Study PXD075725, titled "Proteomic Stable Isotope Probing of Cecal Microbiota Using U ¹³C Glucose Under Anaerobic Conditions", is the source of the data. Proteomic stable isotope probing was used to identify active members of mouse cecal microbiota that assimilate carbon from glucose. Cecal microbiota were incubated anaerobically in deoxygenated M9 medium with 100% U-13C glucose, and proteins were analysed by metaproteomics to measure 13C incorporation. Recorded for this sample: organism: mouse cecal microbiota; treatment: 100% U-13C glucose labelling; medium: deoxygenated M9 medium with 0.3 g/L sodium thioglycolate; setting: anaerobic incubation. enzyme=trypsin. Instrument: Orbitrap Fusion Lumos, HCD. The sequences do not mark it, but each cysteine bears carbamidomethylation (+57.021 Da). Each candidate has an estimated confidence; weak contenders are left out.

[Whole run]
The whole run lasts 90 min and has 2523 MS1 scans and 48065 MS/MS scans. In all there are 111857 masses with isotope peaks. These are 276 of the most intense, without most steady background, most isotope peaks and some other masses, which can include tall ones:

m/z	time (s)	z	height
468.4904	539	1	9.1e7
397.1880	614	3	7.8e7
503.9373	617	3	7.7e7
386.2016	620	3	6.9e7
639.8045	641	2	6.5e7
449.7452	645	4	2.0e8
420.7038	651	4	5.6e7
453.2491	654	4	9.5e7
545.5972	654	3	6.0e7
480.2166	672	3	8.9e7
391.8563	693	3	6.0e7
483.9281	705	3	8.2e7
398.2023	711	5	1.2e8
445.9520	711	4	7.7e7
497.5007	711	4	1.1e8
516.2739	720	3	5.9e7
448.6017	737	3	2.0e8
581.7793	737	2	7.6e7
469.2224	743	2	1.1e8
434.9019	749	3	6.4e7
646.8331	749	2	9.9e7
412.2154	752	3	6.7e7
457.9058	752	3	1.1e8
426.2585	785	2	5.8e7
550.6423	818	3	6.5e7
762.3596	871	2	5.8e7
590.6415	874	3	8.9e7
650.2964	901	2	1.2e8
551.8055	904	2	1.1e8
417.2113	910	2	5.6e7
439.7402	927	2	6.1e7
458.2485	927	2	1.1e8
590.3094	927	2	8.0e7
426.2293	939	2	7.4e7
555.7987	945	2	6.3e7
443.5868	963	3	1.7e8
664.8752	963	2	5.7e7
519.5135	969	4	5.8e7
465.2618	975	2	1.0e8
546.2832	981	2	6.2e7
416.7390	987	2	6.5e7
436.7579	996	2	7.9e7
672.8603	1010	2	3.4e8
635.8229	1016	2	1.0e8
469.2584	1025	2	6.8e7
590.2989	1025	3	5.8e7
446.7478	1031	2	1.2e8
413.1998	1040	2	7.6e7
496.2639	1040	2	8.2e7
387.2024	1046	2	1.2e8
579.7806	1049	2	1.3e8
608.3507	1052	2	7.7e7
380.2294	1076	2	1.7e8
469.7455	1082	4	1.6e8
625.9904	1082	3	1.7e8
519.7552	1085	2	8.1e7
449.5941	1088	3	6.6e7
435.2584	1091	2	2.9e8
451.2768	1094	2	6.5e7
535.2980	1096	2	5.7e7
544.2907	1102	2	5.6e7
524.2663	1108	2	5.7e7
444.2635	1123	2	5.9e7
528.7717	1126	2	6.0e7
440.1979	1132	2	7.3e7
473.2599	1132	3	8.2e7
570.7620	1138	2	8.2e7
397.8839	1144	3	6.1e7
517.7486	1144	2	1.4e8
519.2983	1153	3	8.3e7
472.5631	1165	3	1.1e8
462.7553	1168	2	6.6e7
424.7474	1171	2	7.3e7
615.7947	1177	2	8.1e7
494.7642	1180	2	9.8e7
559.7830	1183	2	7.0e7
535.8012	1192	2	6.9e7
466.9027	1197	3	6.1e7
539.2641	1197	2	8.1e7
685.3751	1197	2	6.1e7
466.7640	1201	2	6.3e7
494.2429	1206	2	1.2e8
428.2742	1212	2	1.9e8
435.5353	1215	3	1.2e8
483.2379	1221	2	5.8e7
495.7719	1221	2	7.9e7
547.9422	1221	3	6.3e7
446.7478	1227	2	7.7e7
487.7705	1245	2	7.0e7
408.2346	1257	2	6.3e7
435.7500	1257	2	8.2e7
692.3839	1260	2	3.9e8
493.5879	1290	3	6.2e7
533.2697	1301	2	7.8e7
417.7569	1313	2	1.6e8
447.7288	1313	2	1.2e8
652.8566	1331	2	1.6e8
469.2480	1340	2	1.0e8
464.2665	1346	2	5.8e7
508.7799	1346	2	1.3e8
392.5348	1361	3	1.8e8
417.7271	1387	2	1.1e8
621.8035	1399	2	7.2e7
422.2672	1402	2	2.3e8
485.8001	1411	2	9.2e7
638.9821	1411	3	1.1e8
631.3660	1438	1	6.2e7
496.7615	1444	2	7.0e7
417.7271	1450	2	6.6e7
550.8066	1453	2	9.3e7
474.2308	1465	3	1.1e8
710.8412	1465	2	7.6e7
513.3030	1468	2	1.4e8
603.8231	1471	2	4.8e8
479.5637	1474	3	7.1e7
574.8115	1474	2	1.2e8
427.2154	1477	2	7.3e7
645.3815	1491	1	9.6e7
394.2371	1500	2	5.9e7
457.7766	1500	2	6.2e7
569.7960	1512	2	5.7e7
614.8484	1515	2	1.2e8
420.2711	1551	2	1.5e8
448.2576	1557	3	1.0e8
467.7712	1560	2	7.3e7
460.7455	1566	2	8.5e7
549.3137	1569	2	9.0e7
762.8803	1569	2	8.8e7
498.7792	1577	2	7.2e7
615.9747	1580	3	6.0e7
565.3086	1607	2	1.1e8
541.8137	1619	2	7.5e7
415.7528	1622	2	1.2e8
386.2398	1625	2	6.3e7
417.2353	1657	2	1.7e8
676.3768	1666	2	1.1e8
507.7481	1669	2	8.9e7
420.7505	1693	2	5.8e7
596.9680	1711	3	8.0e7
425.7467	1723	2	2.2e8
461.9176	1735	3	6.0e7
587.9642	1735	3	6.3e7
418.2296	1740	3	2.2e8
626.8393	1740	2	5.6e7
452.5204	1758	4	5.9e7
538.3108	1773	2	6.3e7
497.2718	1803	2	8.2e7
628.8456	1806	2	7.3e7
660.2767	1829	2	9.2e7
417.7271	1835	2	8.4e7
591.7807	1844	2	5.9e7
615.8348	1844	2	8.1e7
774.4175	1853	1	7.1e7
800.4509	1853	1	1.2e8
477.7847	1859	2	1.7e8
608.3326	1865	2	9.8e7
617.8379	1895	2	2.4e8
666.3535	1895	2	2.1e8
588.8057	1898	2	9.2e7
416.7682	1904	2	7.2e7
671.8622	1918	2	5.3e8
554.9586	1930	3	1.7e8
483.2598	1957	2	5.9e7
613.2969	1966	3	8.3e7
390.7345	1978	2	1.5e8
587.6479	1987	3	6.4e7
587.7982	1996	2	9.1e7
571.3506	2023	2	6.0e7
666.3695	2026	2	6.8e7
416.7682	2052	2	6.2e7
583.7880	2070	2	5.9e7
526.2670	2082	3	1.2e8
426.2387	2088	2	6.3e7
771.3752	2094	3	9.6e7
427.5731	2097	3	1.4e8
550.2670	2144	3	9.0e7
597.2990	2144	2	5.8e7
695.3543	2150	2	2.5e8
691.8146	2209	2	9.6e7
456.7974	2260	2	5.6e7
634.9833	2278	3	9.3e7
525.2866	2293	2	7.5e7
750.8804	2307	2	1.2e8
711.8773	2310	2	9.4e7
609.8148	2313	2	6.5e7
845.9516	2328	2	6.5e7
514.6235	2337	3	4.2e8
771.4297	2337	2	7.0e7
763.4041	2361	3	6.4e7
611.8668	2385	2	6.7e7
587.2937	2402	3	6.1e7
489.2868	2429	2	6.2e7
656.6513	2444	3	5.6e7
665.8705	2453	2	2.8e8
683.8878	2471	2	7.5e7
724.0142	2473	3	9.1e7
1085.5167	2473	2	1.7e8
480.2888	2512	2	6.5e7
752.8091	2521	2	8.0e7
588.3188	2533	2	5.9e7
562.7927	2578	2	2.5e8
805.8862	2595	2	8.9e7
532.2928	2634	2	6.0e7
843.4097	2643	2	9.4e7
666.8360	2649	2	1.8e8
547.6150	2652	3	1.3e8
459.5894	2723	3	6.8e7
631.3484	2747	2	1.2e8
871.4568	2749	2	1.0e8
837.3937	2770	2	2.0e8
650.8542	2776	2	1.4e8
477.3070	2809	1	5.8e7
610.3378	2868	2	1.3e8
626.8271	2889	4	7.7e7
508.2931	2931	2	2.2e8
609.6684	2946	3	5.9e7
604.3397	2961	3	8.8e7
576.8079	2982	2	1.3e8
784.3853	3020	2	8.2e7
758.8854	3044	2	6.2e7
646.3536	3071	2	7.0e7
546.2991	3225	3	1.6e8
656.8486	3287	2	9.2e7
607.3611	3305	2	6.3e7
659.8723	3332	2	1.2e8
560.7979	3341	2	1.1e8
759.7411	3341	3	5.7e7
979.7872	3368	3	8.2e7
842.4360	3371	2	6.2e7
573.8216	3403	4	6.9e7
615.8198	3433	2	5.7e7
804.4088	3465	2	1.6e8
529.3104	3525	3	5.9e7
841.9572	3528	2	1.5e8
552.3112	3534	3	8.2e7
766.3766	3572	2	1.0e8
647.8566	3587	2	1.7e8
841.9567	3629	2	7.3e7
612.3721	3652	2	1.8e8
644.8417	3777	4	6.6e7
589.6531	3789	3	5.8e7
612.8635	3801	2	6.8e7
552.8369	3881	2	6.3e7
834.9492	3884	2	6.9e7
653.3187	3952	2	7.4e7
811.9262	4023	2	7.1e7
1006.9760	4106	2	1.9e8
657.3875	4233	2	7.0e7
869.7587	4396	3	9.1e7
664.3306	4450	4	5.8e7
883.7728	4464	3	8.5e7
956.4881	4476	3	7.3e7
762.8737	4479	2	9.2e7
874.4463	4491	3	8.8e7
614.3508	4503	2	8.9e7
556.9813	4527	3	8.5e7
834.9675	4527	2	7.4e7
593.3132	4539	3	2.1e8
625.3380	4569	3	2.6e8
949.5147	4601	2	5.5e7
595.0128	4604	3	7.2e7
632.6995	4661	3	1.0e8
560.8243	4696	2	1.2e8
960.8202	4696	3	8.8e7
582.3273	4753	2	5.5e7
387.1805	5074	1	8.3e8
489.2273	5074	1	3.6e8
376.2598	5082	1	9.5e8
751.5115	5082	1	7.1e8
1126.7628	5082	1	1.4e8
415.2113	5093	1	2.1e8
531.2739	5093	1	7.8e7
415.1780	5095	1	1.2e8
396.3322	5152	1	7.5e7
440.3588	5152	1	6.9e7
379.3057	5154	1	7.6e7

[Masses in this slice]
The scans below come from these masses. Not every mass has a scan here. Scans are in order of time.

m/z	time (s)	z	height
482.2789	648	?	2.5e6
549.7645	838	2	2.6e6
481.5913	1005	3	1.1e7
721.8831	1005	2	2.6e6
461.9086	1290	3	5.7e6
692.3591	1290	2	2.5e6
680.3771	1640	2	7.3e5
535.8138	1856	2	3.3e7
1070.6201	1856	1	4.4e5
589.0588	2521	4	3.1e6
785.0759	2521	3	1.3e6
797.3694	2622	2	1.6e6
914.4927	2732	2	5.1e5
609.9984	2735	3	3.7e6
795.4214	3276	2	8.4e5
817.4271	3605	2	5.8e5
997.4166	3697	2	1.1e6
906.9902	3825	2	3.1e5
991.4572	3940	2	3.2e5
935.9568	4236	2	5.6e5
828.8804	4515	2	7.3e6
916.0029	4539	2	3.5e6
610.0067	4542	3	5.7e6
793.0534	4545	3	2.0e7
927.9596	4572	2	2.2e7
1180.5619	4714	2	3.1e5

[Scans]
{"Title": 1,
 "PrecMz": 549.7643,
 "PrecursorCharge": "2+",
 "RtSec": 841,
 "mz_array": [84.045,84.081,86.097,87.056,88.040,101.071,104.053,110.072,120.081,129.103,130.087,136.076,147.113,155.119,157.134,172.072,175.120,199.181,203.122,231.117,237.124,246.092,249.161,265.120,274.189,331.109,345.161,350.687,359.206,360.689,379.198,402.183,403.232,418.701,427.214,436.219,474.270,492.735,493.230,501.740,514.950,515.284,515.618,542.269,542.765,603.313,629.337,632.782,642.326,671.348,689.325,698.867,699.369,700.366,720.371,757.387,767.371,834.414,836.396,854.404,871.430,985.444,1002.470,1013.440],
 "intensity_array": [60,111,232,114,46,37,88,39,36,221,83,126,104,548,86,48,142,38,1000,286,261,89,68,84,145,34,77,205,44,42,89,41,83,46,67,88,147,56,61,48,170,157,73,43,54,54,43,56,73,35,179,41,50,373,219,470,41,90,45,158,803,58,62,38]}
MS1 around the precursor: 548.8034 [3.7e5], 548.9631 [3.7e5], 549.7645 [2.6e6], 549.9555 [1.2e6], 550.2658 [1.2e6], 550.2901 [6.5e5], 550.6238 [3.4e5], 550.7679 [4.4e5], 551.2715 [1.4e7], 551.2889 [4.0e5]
Ions assigned:
175.120: y1+ +R
359.206: y3+ +PS
720.371: y6+ +PYT
360.689: y6++
834.414: y7+ +N
265.120: b2+ +TY
237.124: a2+
87.056: immonium N
136.076: immonium Y
Top hit: TYNPYTPSR, probability 0.90

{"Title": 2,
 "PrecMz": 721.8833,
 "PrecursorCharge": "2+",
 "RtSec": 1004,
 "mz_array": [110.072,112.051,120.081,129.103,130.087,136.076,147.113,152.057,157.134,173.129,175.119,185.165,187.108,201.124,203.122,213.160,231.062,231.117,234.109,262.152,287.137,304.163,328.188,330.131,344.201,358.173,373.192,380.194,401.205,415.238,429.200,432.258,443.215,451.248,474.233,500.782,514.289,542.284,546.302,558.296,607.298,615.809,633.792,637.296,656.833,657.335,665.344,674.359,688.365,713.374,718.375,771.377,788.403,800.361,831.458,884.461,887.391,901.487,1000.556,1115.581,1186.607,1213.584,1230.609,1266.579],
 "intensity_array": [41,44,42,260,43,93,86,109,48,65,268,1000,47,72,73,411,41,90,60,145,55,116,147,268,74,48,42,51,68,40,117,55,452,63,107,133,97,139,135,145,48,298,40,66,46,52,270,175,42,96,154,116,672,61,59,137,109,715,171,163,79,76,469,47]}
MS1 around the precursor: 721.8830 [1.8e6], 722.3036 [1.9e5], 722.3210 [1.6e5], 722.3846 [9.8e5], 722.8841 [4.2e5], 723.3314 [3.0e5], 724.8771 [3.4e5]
Ions assigned:
175.119: y1+ +R
304.163: y2+ +E
432.258: y3+ +K
546.302: y4+ +N
674.359: y5+ +Q
788.403: y6+ +N
901.487: y7+ +L
451.248: y7++
1000.556: y8+ +V
500.782: y8++
1115.581: y9+ +D
558.296: y9++
1230.609: y10+ +D
615.809: y10++
665.344: y11++ +V
213.160: b2+ +IV
328.188: b3+ +D
443.215: b4+ +D
542.284: b5+ +V
287.137: y2-NH3+
657.335: y5-NH3+
771.377: y6-NH3+
884.461: y7-NH3+
1213.584: y10-NH3+
607.298: y10-NH3++
656.833: y11-NH3++
185.165: a2+
514.289: a5+
713.374: precursor-NH3++
231.062: int DD
330.131: int VDD
429.200: int VDDV
Top hit: IVDDVLNQNKER, probability 0.99

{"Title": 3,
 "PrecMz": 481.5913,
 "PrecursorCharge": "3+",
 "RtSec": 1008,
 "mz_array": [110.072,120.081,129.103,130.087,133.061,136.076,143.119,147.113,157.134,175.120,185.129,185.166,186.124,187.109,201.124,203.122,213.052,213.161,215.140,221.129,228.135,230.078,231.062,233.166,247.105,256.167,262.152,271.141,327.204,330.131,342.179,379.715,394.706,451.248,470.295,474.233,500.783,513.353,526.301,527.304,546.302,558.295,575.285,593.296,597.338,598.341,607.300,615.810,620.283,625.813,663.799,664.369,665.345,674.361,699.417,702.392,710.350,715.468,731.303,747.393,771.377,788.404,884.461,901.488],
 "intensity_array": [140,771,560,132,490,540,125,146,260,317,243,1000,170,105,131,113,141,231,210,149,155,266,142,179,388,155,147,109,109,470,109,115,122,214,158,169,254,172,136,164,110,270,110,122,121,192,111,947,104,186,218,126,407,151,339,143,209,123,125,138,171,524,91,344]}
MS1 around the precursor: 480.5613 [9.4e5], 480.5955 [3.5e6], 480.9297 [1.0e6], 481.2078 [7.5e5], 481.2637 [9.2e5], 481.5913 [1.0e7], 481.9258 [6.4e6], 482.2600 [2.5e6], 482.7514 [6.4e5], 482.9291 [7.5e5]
Same neutral mass as scan 2, at another charge and at about the same time. Shared peaks include that scan's y5+, y6+, y7+, y7++, y8++, y9++, y10++ and y11++.
Ions assigned:
175.120: y1+ +R
546.302: y4+ +NKE
674.361: y5+ +Q
788.404: y6+ +N
394.706: y6++
901.488: y7+ +L
451.248: y7++
500.783: y8++ +V
558.295: y9++ +D
615.810: y10++ +D
665.345: y11++ +V
213.161: b2+ +IV
771.377: y6-NH3+
884.461: y7-NH3+
607.300: y10-NH3++
185.166: a2+
327.204: int VLN
330.131: int VDD
Top hit: IVDDVLNQNKER, probability 0.99

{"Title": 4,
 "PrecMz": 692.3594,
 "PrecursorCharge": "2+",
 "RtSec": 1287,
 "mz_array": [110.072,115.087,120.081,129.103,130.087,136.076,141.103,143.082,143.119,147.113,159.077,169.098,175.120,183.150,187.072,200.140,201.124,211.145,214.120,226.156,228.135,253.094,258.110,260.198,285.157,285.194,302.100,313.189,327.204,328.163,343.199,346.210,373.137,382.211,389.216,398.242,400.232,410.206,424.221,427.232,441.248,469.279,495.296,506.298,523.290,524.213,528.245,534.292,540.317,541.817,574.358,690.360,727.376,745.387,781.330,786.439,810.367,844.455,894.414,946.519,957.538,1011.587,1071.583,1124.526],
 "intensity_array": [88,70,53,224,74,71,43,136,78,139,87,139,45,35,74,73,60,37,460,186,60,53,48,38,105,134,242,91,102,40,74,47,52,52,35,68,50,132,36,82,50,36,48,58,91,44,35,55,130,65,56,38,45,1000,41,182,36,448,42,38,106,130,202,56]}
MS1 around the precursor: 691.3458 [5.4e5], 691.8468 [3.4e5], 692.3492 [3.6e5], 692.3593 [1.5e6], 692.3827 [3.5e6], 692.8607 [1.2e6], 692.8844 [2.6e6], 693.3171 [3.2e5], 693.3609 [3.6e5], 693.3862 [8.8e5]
Ions assigned:
147.113: y1+ +K
260.198: y2+ +I
574.358: y5+ +LSN
786.439: y7+ +PD
1011.587: y9+ +PK
506.298: y9++
541.817: y10++ +A
187.072: b2+ +DA
302.100: b3+ +D
373.137: b4+ +A
810.367: b8+
1124.526: b11+ +LSN
129.103: y1-H2O+
130.087: y1-NH3+
159.077: a2+
Top hit: DADAPKPDLSNIK, probability 0.99
Looks chimeric with: AAAVNIVPNSTGAAK/2 at m/z 692.38, with b2+ 143.082, b3+ 214.120, b4+ 313.189, y4+ 346.210, b5+ 427.232, y6+ 534.292, b6+ 540.317, y8+ 745.387, y9+ 844.455, y10+ 957.538, y11+ 1071.583

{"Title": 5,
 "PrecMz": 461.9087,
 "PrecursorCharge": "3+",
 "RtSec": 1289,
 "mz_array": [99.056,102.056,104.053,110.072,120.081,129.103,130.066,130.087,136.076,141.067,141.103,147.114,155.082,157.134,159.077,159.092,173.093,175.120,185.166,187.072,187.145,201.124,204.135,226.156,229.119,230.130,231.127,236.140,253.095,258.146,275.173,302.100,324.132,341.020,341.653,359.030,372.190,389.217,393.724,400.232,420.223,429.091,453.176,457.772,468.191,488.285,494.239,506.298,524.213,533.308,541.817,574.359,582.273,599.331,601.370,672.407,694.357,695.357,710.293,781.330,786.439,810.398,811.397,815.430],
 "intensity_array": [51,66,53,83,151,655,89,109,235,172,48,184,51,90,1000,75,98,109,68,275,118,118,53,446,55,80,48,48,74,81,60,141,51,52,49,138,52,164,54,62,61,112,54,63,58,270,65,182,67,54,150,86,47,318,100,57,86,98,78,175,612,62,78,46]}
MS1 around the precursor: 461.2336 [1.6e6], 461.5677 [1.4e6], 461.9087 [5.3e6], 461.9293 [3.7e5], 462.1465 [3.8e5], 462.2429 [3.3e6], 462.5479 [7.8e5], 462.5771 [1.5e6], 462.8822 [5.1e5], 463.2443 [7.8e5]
Same neutral mass as scan 4, in a different charge state and at about the same time. Recurring here: that scan's b2+, b3+, y1+, y5+, y7+, y9++ and y10++.
Ions assigned:
147.114: y1+ +K
574.359: y5+
786.439: y7+ +PD
393.724: y7++
457.772: y8++ +K
506.298: y9++ +P
541.817: y10++ +A
599.331: y11++ +D
187.072: b2+ +DA
302.100: b3+ +D
129.103: y1-H2O+
130.087: y1-NH3+
533.308: y10-NH3++
159.077: a2+
Top hit: DADAPKPDLSNIK, probability 0.99
Looks chimeric with: AEDHAWAIVNQK/3 at m/z 461.23, with y2+ 275.173, y3+ 389.217, b4+ 453.176, y4+ 488.285, b5+ 524.213, y5+ 601.370, y6+ 672.407, b6+ 710.293, b7+ 781.330

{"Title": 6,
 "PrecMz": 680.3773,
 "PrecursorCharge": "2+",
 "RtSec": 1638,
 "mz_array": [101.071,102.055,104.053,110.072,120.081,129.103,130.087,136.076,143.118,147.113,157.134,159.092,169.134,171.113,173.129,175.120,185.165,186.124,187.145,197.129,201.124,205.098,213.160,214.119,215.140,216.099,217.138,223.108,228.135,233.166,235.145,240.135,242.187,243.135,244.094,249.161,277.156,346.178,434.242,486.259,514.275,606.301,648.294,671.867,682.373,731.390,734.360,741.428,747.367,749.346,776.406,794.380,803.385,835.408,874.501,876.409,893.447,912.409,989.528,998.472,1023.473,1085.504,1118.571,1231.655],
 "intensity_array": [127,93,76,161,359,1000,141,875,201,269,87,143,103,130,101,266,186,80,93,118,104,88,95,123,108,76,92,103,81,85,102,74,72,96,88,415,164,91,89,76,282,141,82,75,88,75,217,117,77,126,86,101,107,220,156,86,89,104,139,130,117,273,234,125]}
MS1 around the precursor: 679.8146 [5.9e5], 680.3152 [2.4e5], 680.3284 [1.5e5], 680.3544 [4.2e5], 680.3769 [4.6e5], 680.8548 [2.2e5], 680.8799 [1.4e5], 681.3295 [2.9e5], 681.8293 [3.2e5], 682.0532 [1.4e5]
Ions assigned:
175.120: y1+ +R
874.501: y8+
989.528: y9+ +D
1118.571: y10+ +E
1231.655: y11+ +L
242.187: b2+ +KL
486.259: b4+ +ED
671.867: precursor-NH3++
102.055: immonium E
Top hit: KLEDSAEIVISR, probability 0.90

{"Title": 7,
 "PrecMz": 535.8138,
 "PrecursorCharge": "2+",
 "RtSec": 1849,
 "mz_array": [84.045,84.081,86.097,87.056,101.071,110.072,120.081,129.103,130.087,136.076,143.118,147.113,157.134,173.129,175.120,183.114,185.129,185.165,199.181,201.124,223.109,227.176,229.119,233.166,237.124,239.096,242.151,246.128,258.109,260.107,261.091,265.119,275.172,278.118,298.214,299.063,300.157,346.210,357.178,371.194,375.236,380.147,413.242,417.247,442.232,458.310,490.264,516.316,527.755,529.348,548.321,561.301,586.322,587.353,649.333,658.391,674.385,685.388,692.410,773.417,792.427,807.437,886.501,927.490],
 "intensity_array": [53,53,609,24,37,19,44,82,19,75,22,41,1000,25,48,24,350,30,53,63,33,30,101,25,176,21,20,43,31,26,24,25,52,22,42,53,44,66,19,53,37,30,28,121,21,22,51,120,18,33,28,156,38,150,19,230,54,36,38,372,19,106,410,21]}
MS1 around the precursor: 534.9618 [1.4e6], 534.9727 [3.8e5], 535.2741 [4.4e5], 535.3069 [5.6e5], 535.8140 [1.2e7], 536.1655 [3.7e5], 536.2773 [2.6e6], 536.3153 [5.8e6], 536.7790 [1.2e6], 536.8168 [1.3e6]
Ions assigned:
147.113: y1+ +K
275.172: y3+ +GA
346.210: y4+ +A
417.247: y5+ +A
516.316: y6+ +V
587.353: y7+ +A
658.391: y8+ +A
773.417: y9+ +D
886.501: y10+ +L
185.129: b2+ +AI
298.214: b3+ +L
413.242: b4+ +D
129.103: y1-H2O+
130.087: y1-NH3+
201.124: y2-NH3+
157.134: a2+
199.181: int IL-CO
227.176: int IL
229.119: int LD
242.151: int AAV
258.109: int DAA
300.157: int LDA
357.178: int DAAV
371.194: int LDAA
84.081: immonium K-NH3
86.097: immonium L/I
Top hit: AILDAAVAAGAK, probability 0.99
Looks chimeric with: KALESGVNQLADTVR/3 at m/z 534.29, with y1+ 175.120, y3+ 375.236, y4+ 490.264, y5+ 561.301, b6+ 586.322, y6+ 674.385, b7+ 685.388, b9+ 927.490

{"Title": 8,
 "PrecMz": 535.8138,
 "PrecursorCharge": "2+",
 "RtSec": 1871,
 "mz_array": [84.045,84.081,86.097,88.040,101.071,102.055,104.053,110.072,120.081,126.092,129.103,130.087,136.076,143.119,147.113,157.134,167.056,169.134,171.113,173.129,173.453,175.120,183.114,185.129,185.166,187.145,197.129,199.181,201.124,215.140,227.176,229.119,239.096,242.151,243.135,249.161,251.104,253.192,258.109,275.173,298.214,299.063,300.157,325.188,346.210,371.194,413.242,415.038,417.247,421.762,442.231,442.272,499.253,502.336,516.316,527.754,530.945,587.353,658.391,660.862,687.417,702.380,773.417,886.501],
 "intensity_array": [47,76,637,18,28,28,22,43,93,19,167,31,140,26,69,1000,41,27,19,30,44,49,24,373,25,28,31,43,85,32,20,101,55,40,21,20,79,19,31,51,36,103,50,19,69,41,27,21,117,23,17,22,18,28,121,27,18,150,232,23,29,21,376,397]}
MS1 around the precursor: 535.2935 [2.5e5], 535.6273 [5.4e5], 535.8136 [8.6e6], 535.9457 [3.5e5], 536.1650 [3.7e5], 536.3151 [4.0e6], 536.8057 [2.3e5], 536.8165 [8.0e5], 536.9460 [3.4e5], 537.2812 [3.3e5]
Same precursor as scan 7 and at about the same time. Recurring here: scan 7's y3+, y4+, y5+, y6+, y7+, y8+, y9+ and y10+.
Ions assigned:
147.113: y1+ +K
275.173: y3+ +GA
346.210: y4+ +A
417.247: y5+ +A
516.316: y6+ +V
587.353: y7+ +A
658.391: y8+ +A
773.417: y9+ +D
886.501: y10+ +L
185.129: b2+ +AI
298.214: b3+ +L
413.242: b4+ +D
129.103: y1-H2O+
130.087: y1-NH3+
201.124: y2-NH3+
157.134: a2+
143.119: int AV-CO
171.113: int AV
199.181: int IL-CO
227.176: int IL
229.119: int LD
242.151: int AAV
258.109: int DAA
300.157: int LDA
371.194: int LDAA
84.081: immonium K-NH3
86.097: immonium L/I
88.040: immonium D
Top hit: AILDAAVAAGAK, probability 0.99

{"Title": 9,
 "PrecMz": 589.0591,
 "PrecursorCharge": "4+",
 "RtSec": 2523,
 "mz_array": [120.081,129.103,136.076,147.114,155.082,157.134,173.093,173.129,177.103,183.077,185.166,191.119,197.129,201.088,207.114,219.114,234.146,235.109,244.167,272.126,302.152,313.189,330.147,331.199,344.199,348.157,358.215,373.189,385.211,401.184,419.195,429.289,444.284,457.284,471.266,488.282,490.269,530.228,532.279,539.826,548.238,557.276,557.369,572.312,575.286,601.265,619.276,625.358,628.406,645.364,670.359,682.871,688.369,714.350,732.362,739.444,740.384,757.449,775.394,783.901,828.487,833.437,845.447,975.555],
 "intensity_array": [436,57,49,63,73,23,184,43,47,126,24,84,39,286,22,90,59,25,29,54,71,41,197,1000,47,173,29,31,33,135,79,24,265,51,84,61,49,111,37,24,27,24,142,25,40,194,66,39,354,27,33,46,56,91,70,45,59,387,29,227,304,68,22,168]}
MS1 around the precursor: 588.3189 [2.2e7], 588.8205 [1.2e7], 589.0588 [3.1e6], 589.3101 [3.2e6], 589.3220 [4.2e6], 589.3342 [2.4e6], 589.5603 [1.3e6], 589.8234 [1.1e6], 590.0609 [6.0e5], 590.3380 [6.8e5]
Ions assigned:
147.114: y1+ +K
244.167: y2+ +P
739.444: y6+
539.826: y9++ +PNK
625.358: y11++ +GN
682.871: y12++ +D
740.384: y13++ +D
783.901: y14++ +S
833.437: y15++ +V
575.286: b5+
688.369: b6+ +L
129.103: y1-H2O+
313.189: y5-NH3++
775.394: y14-NH3++
557.276: b5-H2O+
670.359: b6-H2O+
120.081: immonium F
Top hit: QLDFALVSDDGNPNKPLREPK, probability 0.99
Looks chimeric with: EAFAEAIIPSK/2 at m/z 588.32, with b2+ 201.088, y2+ 234.146, y3+ 331.199, b3+ 348.157, b4+ 419.195, y4+ 444.284, b5+ 548.238, y5+ 557.369, b6+ 619.276, y6+ 628.406, b7+ 732.362, y7+ 757.449, y8+ 828.487, b8+ 845.447, y9+ 975.555

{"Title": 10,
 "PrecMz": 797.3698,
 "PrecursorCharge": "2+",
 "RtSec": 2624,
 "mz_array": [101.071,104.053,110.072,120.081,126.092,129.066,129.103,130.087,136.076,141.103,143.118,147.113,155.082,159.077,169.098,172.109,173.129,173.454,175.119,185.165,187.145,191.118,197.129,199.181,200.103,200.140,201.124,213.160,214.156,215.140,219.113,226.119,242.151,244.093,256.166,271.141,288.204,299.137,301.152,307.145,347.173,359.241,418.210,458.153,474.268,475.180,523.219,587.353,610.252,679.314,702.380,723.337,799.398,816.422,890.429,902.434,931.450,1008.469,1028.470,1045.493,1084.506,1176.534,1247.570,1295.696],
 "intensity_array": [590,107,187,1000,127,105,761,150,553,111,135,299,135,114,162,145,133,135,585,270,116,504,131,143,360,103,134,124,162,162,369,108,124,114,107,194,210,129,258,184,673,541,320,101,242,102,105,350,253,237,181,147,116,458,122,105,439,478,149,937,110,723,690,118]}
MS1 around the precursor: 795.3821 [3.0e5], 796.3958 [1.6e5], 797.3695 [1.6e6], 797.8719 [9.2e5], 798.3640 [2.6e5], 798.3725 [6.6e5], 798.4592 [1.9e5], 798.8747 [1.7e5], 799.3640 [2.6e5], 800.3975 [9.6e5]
Ions assigned: -
Top hit: no peptide assigned

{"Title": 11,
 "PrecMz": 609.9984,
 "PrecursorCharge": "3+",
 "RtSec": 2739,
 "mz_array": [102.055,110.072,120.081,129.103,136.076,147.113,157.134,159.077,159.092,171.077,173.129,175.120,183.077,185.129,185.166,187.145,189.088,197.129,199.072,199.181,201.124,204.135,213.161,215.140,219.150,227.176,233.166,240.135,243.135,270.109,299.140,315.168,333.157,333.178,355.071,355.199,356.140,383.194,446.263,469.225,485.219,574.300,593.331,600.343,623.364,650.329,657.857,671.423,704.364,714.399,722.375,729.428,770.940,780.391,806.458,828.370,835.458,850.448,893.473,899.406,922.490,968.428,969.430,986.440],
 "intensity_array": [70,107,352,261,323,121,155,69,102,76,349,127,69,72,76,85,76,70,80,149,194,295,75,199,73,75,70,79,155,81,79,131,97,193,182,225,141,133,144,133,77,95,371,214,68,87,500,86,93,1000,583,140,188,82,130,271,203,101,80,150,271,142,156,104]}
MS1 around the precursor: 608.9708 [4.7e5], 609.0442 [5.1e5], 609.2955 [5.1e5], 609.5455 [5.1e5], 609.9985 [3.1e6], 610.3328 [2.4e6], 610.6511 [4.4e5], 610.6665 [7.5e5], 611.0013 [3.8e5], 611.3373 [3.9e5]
Ions assigned:
175.120: y1+ +R
671.423: y6+
600.343: y11++
657.857: y12++ +D
714.399: y13++ +L
770.940: y14++ +I
806.458: y15++ +A
199.072: b2-H2O+
270.109: b3-H2O+
383.194: b4-H2O+
102.055: a1+
189.088: a2+
Top hit: ESAILDAEAEKQAAILR, probability 0.90

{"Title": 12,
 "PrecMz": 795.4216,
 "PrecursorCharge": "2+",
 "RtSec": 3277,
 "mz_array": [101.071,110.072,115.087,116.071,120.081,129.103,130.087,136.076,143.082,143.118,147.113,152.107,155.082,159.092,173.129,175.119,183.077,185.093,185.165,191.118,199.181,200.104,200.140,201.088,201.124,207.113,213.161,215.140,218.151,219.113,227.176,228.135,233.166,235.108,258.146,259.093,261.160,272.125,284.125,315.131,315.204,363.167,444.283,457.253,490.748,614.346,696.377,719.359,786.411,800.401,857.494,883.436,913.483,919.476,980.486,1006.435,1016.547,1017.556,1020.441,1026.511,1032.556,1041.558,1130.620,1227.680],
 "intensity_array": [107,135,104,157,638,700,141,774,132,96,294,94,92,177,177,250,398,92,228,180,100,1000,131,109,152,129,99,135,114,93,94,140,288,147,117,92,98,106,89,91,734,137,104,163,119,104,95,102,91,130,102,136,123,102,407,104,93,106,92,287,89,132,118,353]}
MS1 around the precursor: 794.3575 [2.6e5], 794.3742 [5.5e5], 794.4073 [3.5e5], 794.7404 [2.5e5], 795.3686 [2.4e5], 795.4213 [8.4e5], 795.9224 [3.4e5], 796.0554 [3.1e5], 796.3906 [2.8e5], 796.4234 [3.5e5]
Ions assigned:
147.113: y1+ +K
218.151: y2+ +A
315.204: y3+ +P
857.494: y8+
1130.620: y11+ +SSV
1227.680: y12+ +P
614.346: y12++
200.104: b2+ +AQ
363.167: b3+ +Y
129.103: y1-H2O+
130.087: y1-NH3+
200.140: y2-H2O+
201.124: y2-NH3+
183.077: b2-NH3+
786.411: precursor-H2O++
272.125: int PSS
101.071: immonium Q
136.076: immonium Y
Top hit: AQYPSSVLMNAIPAK, probability 0.99

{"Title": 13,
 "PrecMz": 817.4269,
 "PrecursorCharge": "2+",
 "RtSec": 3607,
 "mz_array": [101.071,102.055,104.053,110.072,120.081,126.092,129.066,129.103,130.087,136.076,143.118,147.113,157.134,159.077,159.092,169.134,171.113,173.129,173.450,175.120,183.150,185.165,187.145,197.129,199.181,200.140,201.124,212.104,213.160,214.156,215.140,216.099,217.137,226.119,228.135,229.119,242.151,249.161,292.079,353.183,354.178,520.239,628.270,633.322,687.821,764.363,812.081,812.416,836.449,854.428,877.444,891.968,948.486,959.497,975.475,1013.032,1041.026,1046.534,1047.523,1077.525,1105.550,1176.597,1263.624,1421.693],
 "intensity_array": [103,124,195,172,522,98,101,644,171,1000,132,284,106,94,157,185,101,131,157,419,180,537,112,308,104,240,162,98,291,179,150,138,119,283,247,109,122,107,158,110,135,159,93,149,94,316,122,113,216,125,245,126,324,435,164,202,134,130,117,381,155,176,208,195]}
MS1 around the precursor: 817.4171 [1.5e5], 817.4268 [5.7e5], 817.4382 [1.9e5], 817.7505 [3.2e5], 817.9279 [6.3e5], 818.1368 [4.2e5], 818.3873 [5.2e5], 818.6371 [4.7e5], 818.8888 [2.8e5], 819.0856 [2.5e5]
Ions assigned:
175.120: y1+ +R
520.239: y4+ +TED
633.322: y5+ +I
764.363: y6+ +M
877.444: y7+ +I
948.486: y8+ +A
1077.525: y9+ +E
1176.597: y10+ +V
1263.624: y11+ +S
1421.693: y13+ +GT
213.160: b2+ +VL
185.165: a2+
102.055: immonium E
104.053: immonium M
Top hit: VLGTSVEAIMITEDR, probability 0.99

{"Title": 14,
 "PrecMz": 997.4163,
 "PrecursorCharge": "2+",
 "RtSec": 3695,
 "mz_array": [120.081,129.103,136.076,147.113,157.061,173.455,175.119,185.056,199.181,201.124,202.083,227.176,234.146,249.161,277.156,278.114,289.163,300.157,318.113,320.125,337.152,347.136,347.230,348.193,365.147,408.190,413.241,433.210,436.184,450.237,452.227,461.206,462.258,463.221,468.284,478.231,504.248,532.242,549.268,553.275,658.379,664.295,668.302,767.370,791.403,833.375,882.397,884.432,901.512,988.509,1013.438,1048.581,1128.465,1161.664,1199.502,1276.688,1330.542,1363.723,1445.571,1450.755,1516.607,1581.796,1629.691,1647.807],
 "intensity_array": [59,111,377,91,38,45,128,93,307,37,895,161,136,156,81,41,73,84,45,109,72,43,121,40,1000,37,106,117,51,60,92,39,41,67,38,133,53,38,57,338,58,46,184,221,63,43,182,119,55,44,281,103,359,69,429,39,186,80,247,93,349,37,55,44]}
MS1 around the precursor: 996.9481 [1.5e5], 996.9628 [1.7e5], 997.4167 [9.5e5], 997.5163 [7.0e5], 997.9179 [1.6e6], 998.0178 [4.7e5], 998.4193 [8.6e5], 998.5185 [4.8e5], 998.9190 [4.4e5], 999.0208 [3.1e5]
Ions assigned:
175.119: y1+ +R
289.163: y2+ +N
452.227: y3+ +Y
553.275: y4+ +T
668.302: y5+ +D
767.370: y6+ +V
882.397: y7+ +D
1013.438: y8+ +M
1128.465: y9+ +D
1199.502: y10+ +A
1330.542: y11+ +M
1445.571: y12+ +N(+0.98)
1516.607: y13+ +A
1629.691: y14+ +I
202.083: b2+ +SN
365.147: b3+ +Y
478.231: b4+ +I
549.268: b5+ +A
664.295: b6+ +N(+0.98)
185.056: b2-NH3+
347.136: b3-H2O+
461.206: b4-NH3+
532.242: b5-NH3+
337.152: a3+
450.237: a4+
249.161: int YI-CO
277.156: int YI
278.114: int NY
300.157: int IAN(+0.98)
318.113: int AN(+0.98)M
348.193: int YIA
463.221: int YIAN(+0.98)
136.076: immonium Y
Top hit: SNYIAN(+0.98)MADMDVDTYNR, probability 0.99

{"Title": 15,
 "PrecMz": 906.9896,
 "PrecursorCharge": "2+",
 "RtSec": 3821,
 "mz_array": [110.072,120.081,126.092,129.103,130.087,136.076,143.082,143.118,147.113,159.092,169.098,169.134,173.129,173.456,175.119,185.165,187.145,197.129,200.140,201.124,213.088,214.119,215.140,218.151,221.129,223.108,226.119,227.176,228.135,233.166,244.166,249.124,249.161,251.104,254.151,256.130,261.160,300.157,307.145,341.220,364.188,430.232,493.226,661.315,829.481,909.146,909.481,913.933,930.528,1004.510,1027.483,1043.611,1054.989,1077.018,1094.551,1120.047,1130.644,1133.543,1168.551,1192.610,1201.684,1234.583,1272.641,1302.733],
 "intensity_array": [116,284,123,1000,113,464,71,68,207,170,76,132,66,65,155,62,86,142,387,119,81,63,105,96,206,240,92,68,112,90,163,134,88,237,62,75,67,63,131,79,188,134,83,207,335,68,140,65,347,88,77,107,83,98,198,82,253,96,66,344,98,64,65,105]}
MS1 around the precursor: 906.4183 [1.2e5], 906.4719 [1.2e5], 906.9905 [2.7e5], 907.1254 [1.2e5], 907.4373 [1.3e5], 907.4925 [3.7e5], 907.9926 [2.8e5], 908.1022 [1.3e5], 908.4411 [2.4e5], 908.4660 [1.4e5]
Ions assigned:
147.113: y1+ +K
829.481: y9+
930.528: y10+ +T
1043.611: y11+ +I
1130.644: y12+ +S
1201.684: y13+ +A
1302.733: y14+ +T
251.104: b2+ +SY
364.188: b3+ +I
129.103: y1-H2O+
130.087: y1-NH3+
223.108: a2+
214.119: int AAA
256.130: int PAS
120.081: immonium F
136.076: immonium Y
Top hit: SYIFTASITPASTAAALK, probability 0.98

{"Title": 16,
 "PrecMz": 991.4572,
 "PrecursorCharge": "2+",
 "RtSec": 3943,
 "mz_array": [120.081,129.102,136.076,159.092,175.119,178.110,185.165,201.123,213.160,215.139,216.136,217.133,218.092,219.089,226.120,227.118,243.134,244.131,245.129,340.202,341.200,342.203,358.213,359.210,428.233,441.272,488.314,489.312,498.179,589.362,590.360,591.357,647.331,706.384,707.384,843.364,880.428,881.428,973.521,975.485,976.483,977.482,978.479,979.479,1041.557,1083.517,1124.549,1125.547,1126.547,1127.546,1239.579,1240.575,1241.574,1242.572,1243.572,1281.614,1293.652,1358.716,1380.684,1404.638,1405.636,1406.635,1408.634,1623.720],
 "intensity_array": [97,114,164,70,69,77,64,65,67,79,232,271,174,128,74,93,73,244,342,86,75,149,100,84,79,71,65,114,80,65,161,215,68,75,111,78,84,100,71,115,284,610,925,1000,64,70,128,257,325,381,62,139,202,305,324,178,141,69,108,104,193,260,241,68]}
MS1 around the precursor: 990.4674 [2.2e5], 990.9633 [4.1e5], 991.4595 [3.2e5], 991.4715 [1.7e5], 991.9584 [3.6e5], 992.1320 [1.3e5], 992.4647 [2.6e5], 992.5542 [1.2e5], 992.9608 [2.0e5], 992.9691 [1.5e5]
Ions assigned:
175.119: y1+ +R
843.364: y6+
1281.614: y10+
120.081: immonium F
136.076: immonium Y
159.092: immonium W
Top hit: NATNWNPDLIYFDNER, probability 0.40

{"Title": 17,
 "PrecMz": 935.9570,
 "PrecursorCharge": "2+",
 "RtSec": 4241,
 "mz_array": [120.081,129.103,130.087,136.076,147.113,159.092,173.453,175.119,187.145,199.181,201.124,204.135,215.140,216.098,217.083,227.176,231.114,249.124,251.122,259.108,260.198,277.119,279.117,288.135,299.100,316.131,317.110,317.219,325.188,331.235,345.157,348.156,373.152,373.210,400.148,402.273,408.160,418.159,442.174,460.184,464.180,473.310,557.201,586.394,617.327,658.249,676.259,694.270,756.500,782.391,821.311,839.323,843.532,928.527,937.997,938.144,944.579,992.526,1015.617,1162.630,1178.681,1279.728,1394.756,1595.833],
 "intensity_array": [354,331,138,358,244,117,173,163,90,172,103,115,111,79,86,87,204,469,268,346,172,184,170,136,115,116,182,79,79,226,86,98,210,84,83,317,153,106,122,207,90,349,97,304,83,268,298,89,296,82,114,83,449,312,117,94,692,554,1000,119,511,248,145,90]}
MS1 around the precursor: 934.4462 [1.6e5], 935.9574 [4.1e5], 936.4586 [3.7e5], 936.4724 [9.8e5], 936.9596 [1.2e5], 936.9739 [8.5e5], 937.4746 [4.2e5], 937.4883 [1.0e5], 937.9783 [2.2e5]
Ions assigned:
147.113: y1+ +K
204.135: y2+ +G
317.219: y3+ +L
782.391: y7+
992.526: y9+ +PI
1162.630: y11+ +GL
279.117: b2+ +MF
408.160: b3+ +E
129.103: y1-H2O+
130.087: y1-NH3+
928.527: y9-CH4SO+
251.122: a2+
120.081: immonium F
Top hit: MFEATEGLPINM(+15.99)GFLGK, probability 0.99

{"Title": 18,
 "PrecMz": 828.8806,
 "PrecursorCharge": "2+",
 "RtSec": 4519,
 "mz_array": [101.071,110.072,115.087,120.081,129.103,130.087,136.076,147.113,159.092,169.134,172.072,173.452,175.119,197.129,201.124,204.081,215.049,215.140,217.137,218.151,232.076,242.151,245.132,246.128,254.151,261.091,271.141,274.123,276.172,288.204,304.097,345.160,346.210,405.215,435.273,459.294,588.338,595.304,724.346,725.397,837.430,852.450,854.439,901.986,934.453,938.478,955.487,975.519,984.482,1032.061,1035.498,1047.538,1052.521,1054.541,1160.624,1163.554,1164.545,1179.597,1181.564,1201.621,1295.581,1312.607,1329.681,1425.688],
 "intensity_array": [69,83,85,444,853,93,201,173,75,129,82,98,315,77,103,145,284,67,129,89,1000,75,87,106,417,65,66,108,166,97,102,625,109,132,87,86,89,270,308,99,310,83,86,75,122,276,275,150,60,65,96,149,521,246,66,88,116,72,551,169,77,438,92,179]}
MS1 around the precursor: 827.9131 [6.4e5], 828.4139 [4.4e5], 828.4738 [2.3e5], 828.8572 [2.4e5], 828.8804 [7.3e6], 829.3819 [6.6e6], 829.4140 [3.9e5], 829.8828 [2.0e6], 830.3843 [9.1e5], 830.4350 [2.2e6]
Ions assigned:
175.119: y1+ +R
288.204: y2+ +L
435.273: y3+ +F
595.304: y4+ +C
724.346: y5+ +E
837.430: y6+ +L
938.478: y7+ +T
1052.521: y8+ +N
1181.564: y9+ +E
1312.607: y10+ +M
1425.688: y11+ +L
232.076: b2+ +AC
345.160: b3+ +L
1035.498: y8-NH3+
1163.554: y9-H2O+
1164.545: y9-NH3+
1295.581: y10-NH3+
204.081: a2+
197.129: int TL-H2O
215.140: int TL
217.137: int LM-CO
245.132: int LM
246.128: int CL-CO
261.091: int ME
274.123: int CL
120.081: immonium F
Top hit: ACLMENTLECFLR, probability 0.99

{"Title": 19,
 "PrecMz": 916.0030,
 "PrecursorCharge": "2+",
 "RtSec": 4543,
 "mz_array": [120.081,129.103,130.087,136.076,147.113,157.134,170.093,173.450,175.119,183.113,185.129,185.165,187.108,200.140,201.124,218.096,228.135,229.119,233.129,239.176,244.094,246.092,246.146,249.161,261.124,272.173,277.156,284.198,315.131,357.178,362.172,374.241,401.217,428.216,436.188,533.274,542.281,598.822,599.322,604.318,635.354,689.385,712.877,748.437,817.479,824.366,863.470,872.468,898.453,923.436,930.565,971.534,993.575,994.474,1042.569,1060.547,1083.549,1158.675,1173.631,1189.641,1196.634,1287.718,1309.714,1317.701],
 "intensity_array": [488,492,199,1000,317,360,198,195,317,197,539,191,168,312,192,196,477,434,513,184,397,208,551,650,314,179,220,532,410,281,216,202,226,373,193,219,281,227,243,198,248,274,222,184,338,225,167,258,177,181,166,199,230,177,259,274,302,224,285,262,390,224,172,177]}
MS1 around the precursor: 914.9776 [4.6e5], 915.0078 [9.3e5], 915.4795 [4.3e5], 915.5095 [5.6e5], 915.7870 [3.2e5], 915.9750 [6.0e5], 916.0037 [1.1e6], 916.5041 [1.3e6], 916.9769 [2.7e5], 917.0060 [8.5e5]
Ions assigned:
147.113: y1+ +K
374.241: y3+ +NI
689.385: y6+ +SEV
817.479: y7+ +K
930.565: y8+ +I
1158.675: y10+ +DL
1287.718: y11+ +E
228.135: b3+ +AGV
357.178: b4+ +E
428.216: b5+ +A
898.453: b9+
129.103: y1-H2O+
130.087: y1-NH3+
635.354: y11-H2O++
200.140: a3+
Top hit: AGVEALEDLIKSEVNIK via the M+3 peak, probability 0.90

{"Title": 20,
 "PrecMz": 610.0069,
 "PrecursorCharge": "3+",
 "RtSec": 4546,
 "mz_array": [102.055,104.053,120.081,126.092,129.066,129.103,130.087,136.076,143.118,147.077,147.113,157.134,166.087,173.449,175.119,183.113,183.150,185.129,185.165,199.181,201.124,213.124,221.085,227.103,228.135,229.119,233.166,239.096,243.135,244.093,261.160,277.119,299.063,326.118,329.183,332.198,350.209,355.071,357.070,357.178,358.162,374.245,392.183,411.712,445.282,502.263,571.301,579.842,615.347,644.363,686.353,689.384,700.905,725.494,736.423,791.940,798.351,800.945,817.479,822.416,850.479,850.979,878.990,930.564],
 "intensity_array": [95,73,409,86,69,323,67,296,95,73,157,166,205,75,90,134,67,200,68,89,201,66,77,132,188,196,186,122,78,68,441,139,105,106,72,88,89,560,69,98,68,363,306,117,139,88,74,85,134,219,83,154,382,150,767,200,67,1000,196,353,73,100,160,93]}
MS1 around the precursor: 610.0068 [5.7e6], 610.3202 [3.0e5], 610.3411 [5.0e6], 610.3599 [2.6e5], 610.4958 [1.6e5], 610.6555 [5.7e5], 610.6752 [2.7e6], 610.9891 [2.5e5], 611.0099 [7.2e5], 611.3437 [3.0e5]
Ions assigned:
147.113: y1+ +K
374.245: y3+ +NI
689.384: y6+ +SEV
817.479: y7+ +K
930.564: y8+ +I
579.842: y10++ +DL
644.363: y11++ +E
700.905: y12++ +L
736.423: y13++ +A
800.945: y14++ +E
850.479: y15++ +V
878.990: y16++ +G
129.066: b2+ +AG
228.135: b3+ +V
357.178: b4+ +E
129.103: y1-H2O+
130.087: y1-NH3+
791.940: y14-H2O++
329.183: a4+
358.162: int LED
102.055: immonium E
850.979: y15++ isotope
Top hit: AGVEALEDLIKSEVNIK, probability 0.99

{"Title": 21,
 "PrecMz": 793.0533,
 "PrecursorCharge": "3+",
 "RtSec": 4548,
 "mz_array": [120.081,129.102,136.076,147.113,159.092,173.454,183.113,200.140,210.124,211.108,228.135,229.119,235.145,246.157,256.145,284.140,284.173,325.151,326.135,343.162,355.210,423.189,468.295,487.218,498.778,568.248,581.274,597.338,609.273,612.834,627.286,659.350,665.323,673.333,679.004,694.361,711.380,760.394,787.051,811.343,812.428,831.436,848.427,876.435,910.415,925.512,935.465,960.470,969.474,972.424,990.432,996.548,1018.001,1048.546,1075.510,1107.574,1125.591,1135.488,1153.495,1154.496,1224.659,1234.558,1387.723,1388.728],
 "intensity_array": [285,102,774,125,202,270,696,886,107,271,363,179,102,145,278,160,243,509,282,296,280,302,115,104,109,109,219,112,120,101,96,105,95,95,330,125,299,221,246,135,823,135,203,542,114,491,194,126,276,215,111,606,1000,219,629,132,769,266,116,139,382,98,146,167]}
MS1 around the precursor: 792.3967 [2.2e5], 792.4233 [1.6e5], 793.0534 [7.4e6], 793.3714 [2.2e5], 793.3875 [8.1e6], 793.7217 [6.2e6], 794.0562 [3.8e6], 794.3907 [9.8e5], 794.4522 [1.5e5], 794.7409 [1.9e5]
Ions assigned:
147.113: y1+ +K
284.173: y2+ +H
355.210: y3+ +A
468.295: y4+ +I
597.338: y5+ +E
711.380: y6+ +N
812.428: y7+ +T
925.512: y8+ +L
996.548: y9+ +A
498.778: y9++
1125.591: y10+ +E
1224.659: y11+ +V
612.834: y11++
1387.723: y12+ +Y
694.361: y12++
876.435: y16++
969.474: y17++ +W
1018.001: y18++ +P
679.004: y18+++
1075.510: y19++ +D
228.135: b2+ +QV
343.162: b3+ +D
990.432: b9+
1153.495: b10+ +Y
129.102: y1-H2O+
1107.574: y10-H2O+
960.470: y17-H2O++
210.124: b2-H2O+
211.108: b2-NH3+
325.151: b3-H2O+
326.135: b3-NH3+
423.189: b4-NH3+
609.273: b5-NH3+
972.424: b9-H2O+
1135.488: b10-H2O+
1234.558: b11-H2O+
200.140: a2+
787.051: precursor-H2O+++
229.119: int VE
256.145: int PW-CO
284.140: int PW
136.076: immonium Y
159.092: immonium W
1154.496: b10+ isotope
1388.728: y12+ isotope
Top hit: QVDPWGGSYYVEALTNEIAHK, probability 0.99

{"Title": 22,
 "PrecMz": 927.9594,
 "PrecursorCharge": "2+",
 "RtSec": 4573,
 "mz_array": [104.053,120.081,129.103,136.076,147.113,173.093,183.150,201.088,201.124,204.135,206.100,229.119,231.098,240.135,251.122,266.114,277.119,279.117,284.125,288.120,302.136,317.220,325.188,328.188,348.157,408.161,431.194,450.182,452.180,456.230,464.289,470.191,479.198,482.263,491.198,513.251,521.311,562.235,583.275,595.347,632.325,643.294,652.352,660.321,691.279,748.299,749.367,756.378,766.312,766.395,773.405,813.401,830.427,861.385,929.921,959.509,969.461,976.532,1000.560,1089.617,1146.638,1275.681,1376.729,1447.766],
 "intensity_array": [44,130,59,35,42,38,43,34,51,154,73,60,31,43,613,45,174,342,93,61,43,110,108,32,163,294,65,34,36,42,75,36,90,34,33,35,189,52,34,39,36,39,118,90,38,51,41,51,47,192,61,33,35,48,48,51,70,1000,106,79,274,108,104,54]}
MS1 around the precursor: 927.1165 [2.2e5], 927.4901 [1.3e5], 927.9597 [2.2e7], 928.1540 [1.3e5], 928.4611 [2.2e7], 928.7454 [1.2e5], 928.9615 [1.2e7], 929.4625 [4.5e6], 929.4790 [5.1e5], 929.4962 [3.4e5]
Relative to scan 17, this peptide measures about 16.00 Da lighter. The peaks in common include that scan's b2+, b3+, y1+, y2+ and y3+. Moved by the same mass: that scan's y7+ to 766.395, y9+ to 976.532, y11+ to 1146.638.
Ions assigned:
147.113: y1+ +K
204.135: y2+ +G
317.220: y3+ +L
464.289: y4+ +F
521.311: y5+ +G
652.352: y6+ +M
766.395: y7+ +N
976.532: y9+ +PI
1089.617: y10+ +L
1146.638: y11+ +G
1275.681: y12+ +E
1376.729: y13+ +T
1447.766: y14+ +A
279.117: b2+ +MF
408.161: b3+ +E
479.198: b4+ +A
766.312: b7+ +TEG
129.103: y1-H2O+
749.367: y7-NH3+
959.509: y9-NH3+
562.235: b5-H2O+
691.279: b6-H2O+
748.299: b7-H2O+
861.385: b8-H2O+
251.122: a2+
173.093: int AT
201.088: int EA
231.098: int TE
277.119: int FE
284.125: int EAT-H2O
288.120: int TEG
302.136: int EAT
325.188: int PIN
348.157: int FEA
450.182: int NMGF
456.230: int PINM
513.251: int PINMG
660.321: int PINMGF
104.053: immonium M
120.081: immonium F
Top hit: MFEATEGLPINMGFLGK, probability 0.99

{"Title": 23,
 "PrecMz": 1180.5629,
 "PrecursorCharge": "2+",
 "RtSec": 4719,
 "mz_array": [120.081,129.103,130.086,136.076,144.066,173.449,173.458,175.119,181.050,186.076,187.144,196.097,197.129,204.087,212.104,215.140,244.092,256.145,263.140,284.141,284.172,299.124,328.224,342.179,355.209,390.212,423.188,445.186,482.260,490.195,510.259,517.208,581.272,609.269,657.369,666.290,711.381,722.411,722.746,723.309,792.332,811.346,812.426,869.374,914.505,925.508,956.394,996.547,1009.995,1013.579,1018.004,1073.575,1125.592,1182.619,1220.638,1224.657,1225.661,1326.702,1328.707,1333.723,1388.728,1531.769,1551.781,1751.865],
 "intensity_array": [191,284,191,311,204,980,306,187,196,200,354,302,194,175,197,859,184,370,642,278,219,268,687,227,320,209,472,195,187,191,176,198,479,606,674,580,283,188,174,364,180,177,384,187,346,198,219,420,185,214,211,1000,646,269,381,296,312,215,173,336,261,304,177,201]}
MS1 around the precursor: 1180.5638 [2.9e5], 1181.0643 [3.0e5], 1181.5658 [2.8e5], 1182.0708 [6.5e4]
Compared with scan 21, the neutral mass is about 17.03 Da lighter. Shared peaks include that scan's y3+, y6+, y7+, y8+, y9+, y10+, y11+ and y18++.
Ions assigned:
284.172: y2+ +HK
355.209: y3+ +A
711.381: y6+ +NEI
812.426: y7+ +T
925.508: y8+ +L
996.547: y9+ +A
1125.592: y10+ +E
1224.657: y11+ +V
1751.865: y16+
1018.004: y18++ +PW
423.188: b4+
609.269: b5+ +W
666.290: b6+ +G
723.309: b7+ +G
129.103: y1-H2O+
130.086: y1-NH3+
792.332: b8-H2O+
581.272: a5+
136.076: immonium Y
1225.661: y11+ isotope
Top hit: (-17.03)-QVDPWGGSYYVEALTNEIAHK, probability 0.99

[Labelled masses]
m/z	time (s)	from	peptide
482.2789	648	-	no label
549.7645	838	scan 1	TYNPYTPSR
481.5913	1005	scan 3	IVDDVLNQNKER
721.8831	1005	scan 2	IVDDVLNQNKER
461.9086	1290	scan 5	DADAPKPDLSNIK
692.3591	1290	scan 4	DADAPKPDLSNIK
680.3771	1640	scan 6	KLEDSAEIVISR
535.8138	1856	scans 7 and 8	AILDAAVAAGAK
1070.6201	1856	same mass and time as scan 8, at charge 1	AILDAAVAAGAK
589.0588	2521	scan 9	QLDFALVSDDGNPNKPLREPK
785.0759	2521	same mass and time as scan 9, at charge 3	QLDFALVSDDGNPNKPLREPK
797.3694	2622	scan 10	no label
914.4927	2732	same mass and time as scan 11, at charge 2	ESAILDAEAEKQAAILR
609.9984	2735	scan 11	ESAILDAEAEKQAAILR
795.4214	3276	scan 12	AQYPSSVLMNAIPAK
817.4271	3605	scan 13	VLGTSVEAIMITEDR
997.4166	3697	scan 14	SNYIAN(+0.98)MADMDVDTYNR
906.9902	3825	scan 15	SYIFTASITPASTAAALK
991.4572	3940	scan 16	NATNWNPDLIYFDNER (only a guess)
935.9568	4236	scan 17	MFEATEGLPINM(+15.99)GFLGK
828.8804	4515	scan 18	ACLMENTLECFLR
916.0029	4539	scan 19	AGVEALEDLIKSEVNIK via the M+3 peak
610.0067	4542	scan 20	AGVEALEDLIKSEVNIK
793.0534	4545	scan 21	QVDPWGGSYYVEALTNEIAHK
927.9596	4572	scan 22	MFEATEGLPINMGFLGK
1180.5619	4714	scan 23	(-17.03)-QVDPWGGSYYVEALTNEIAHK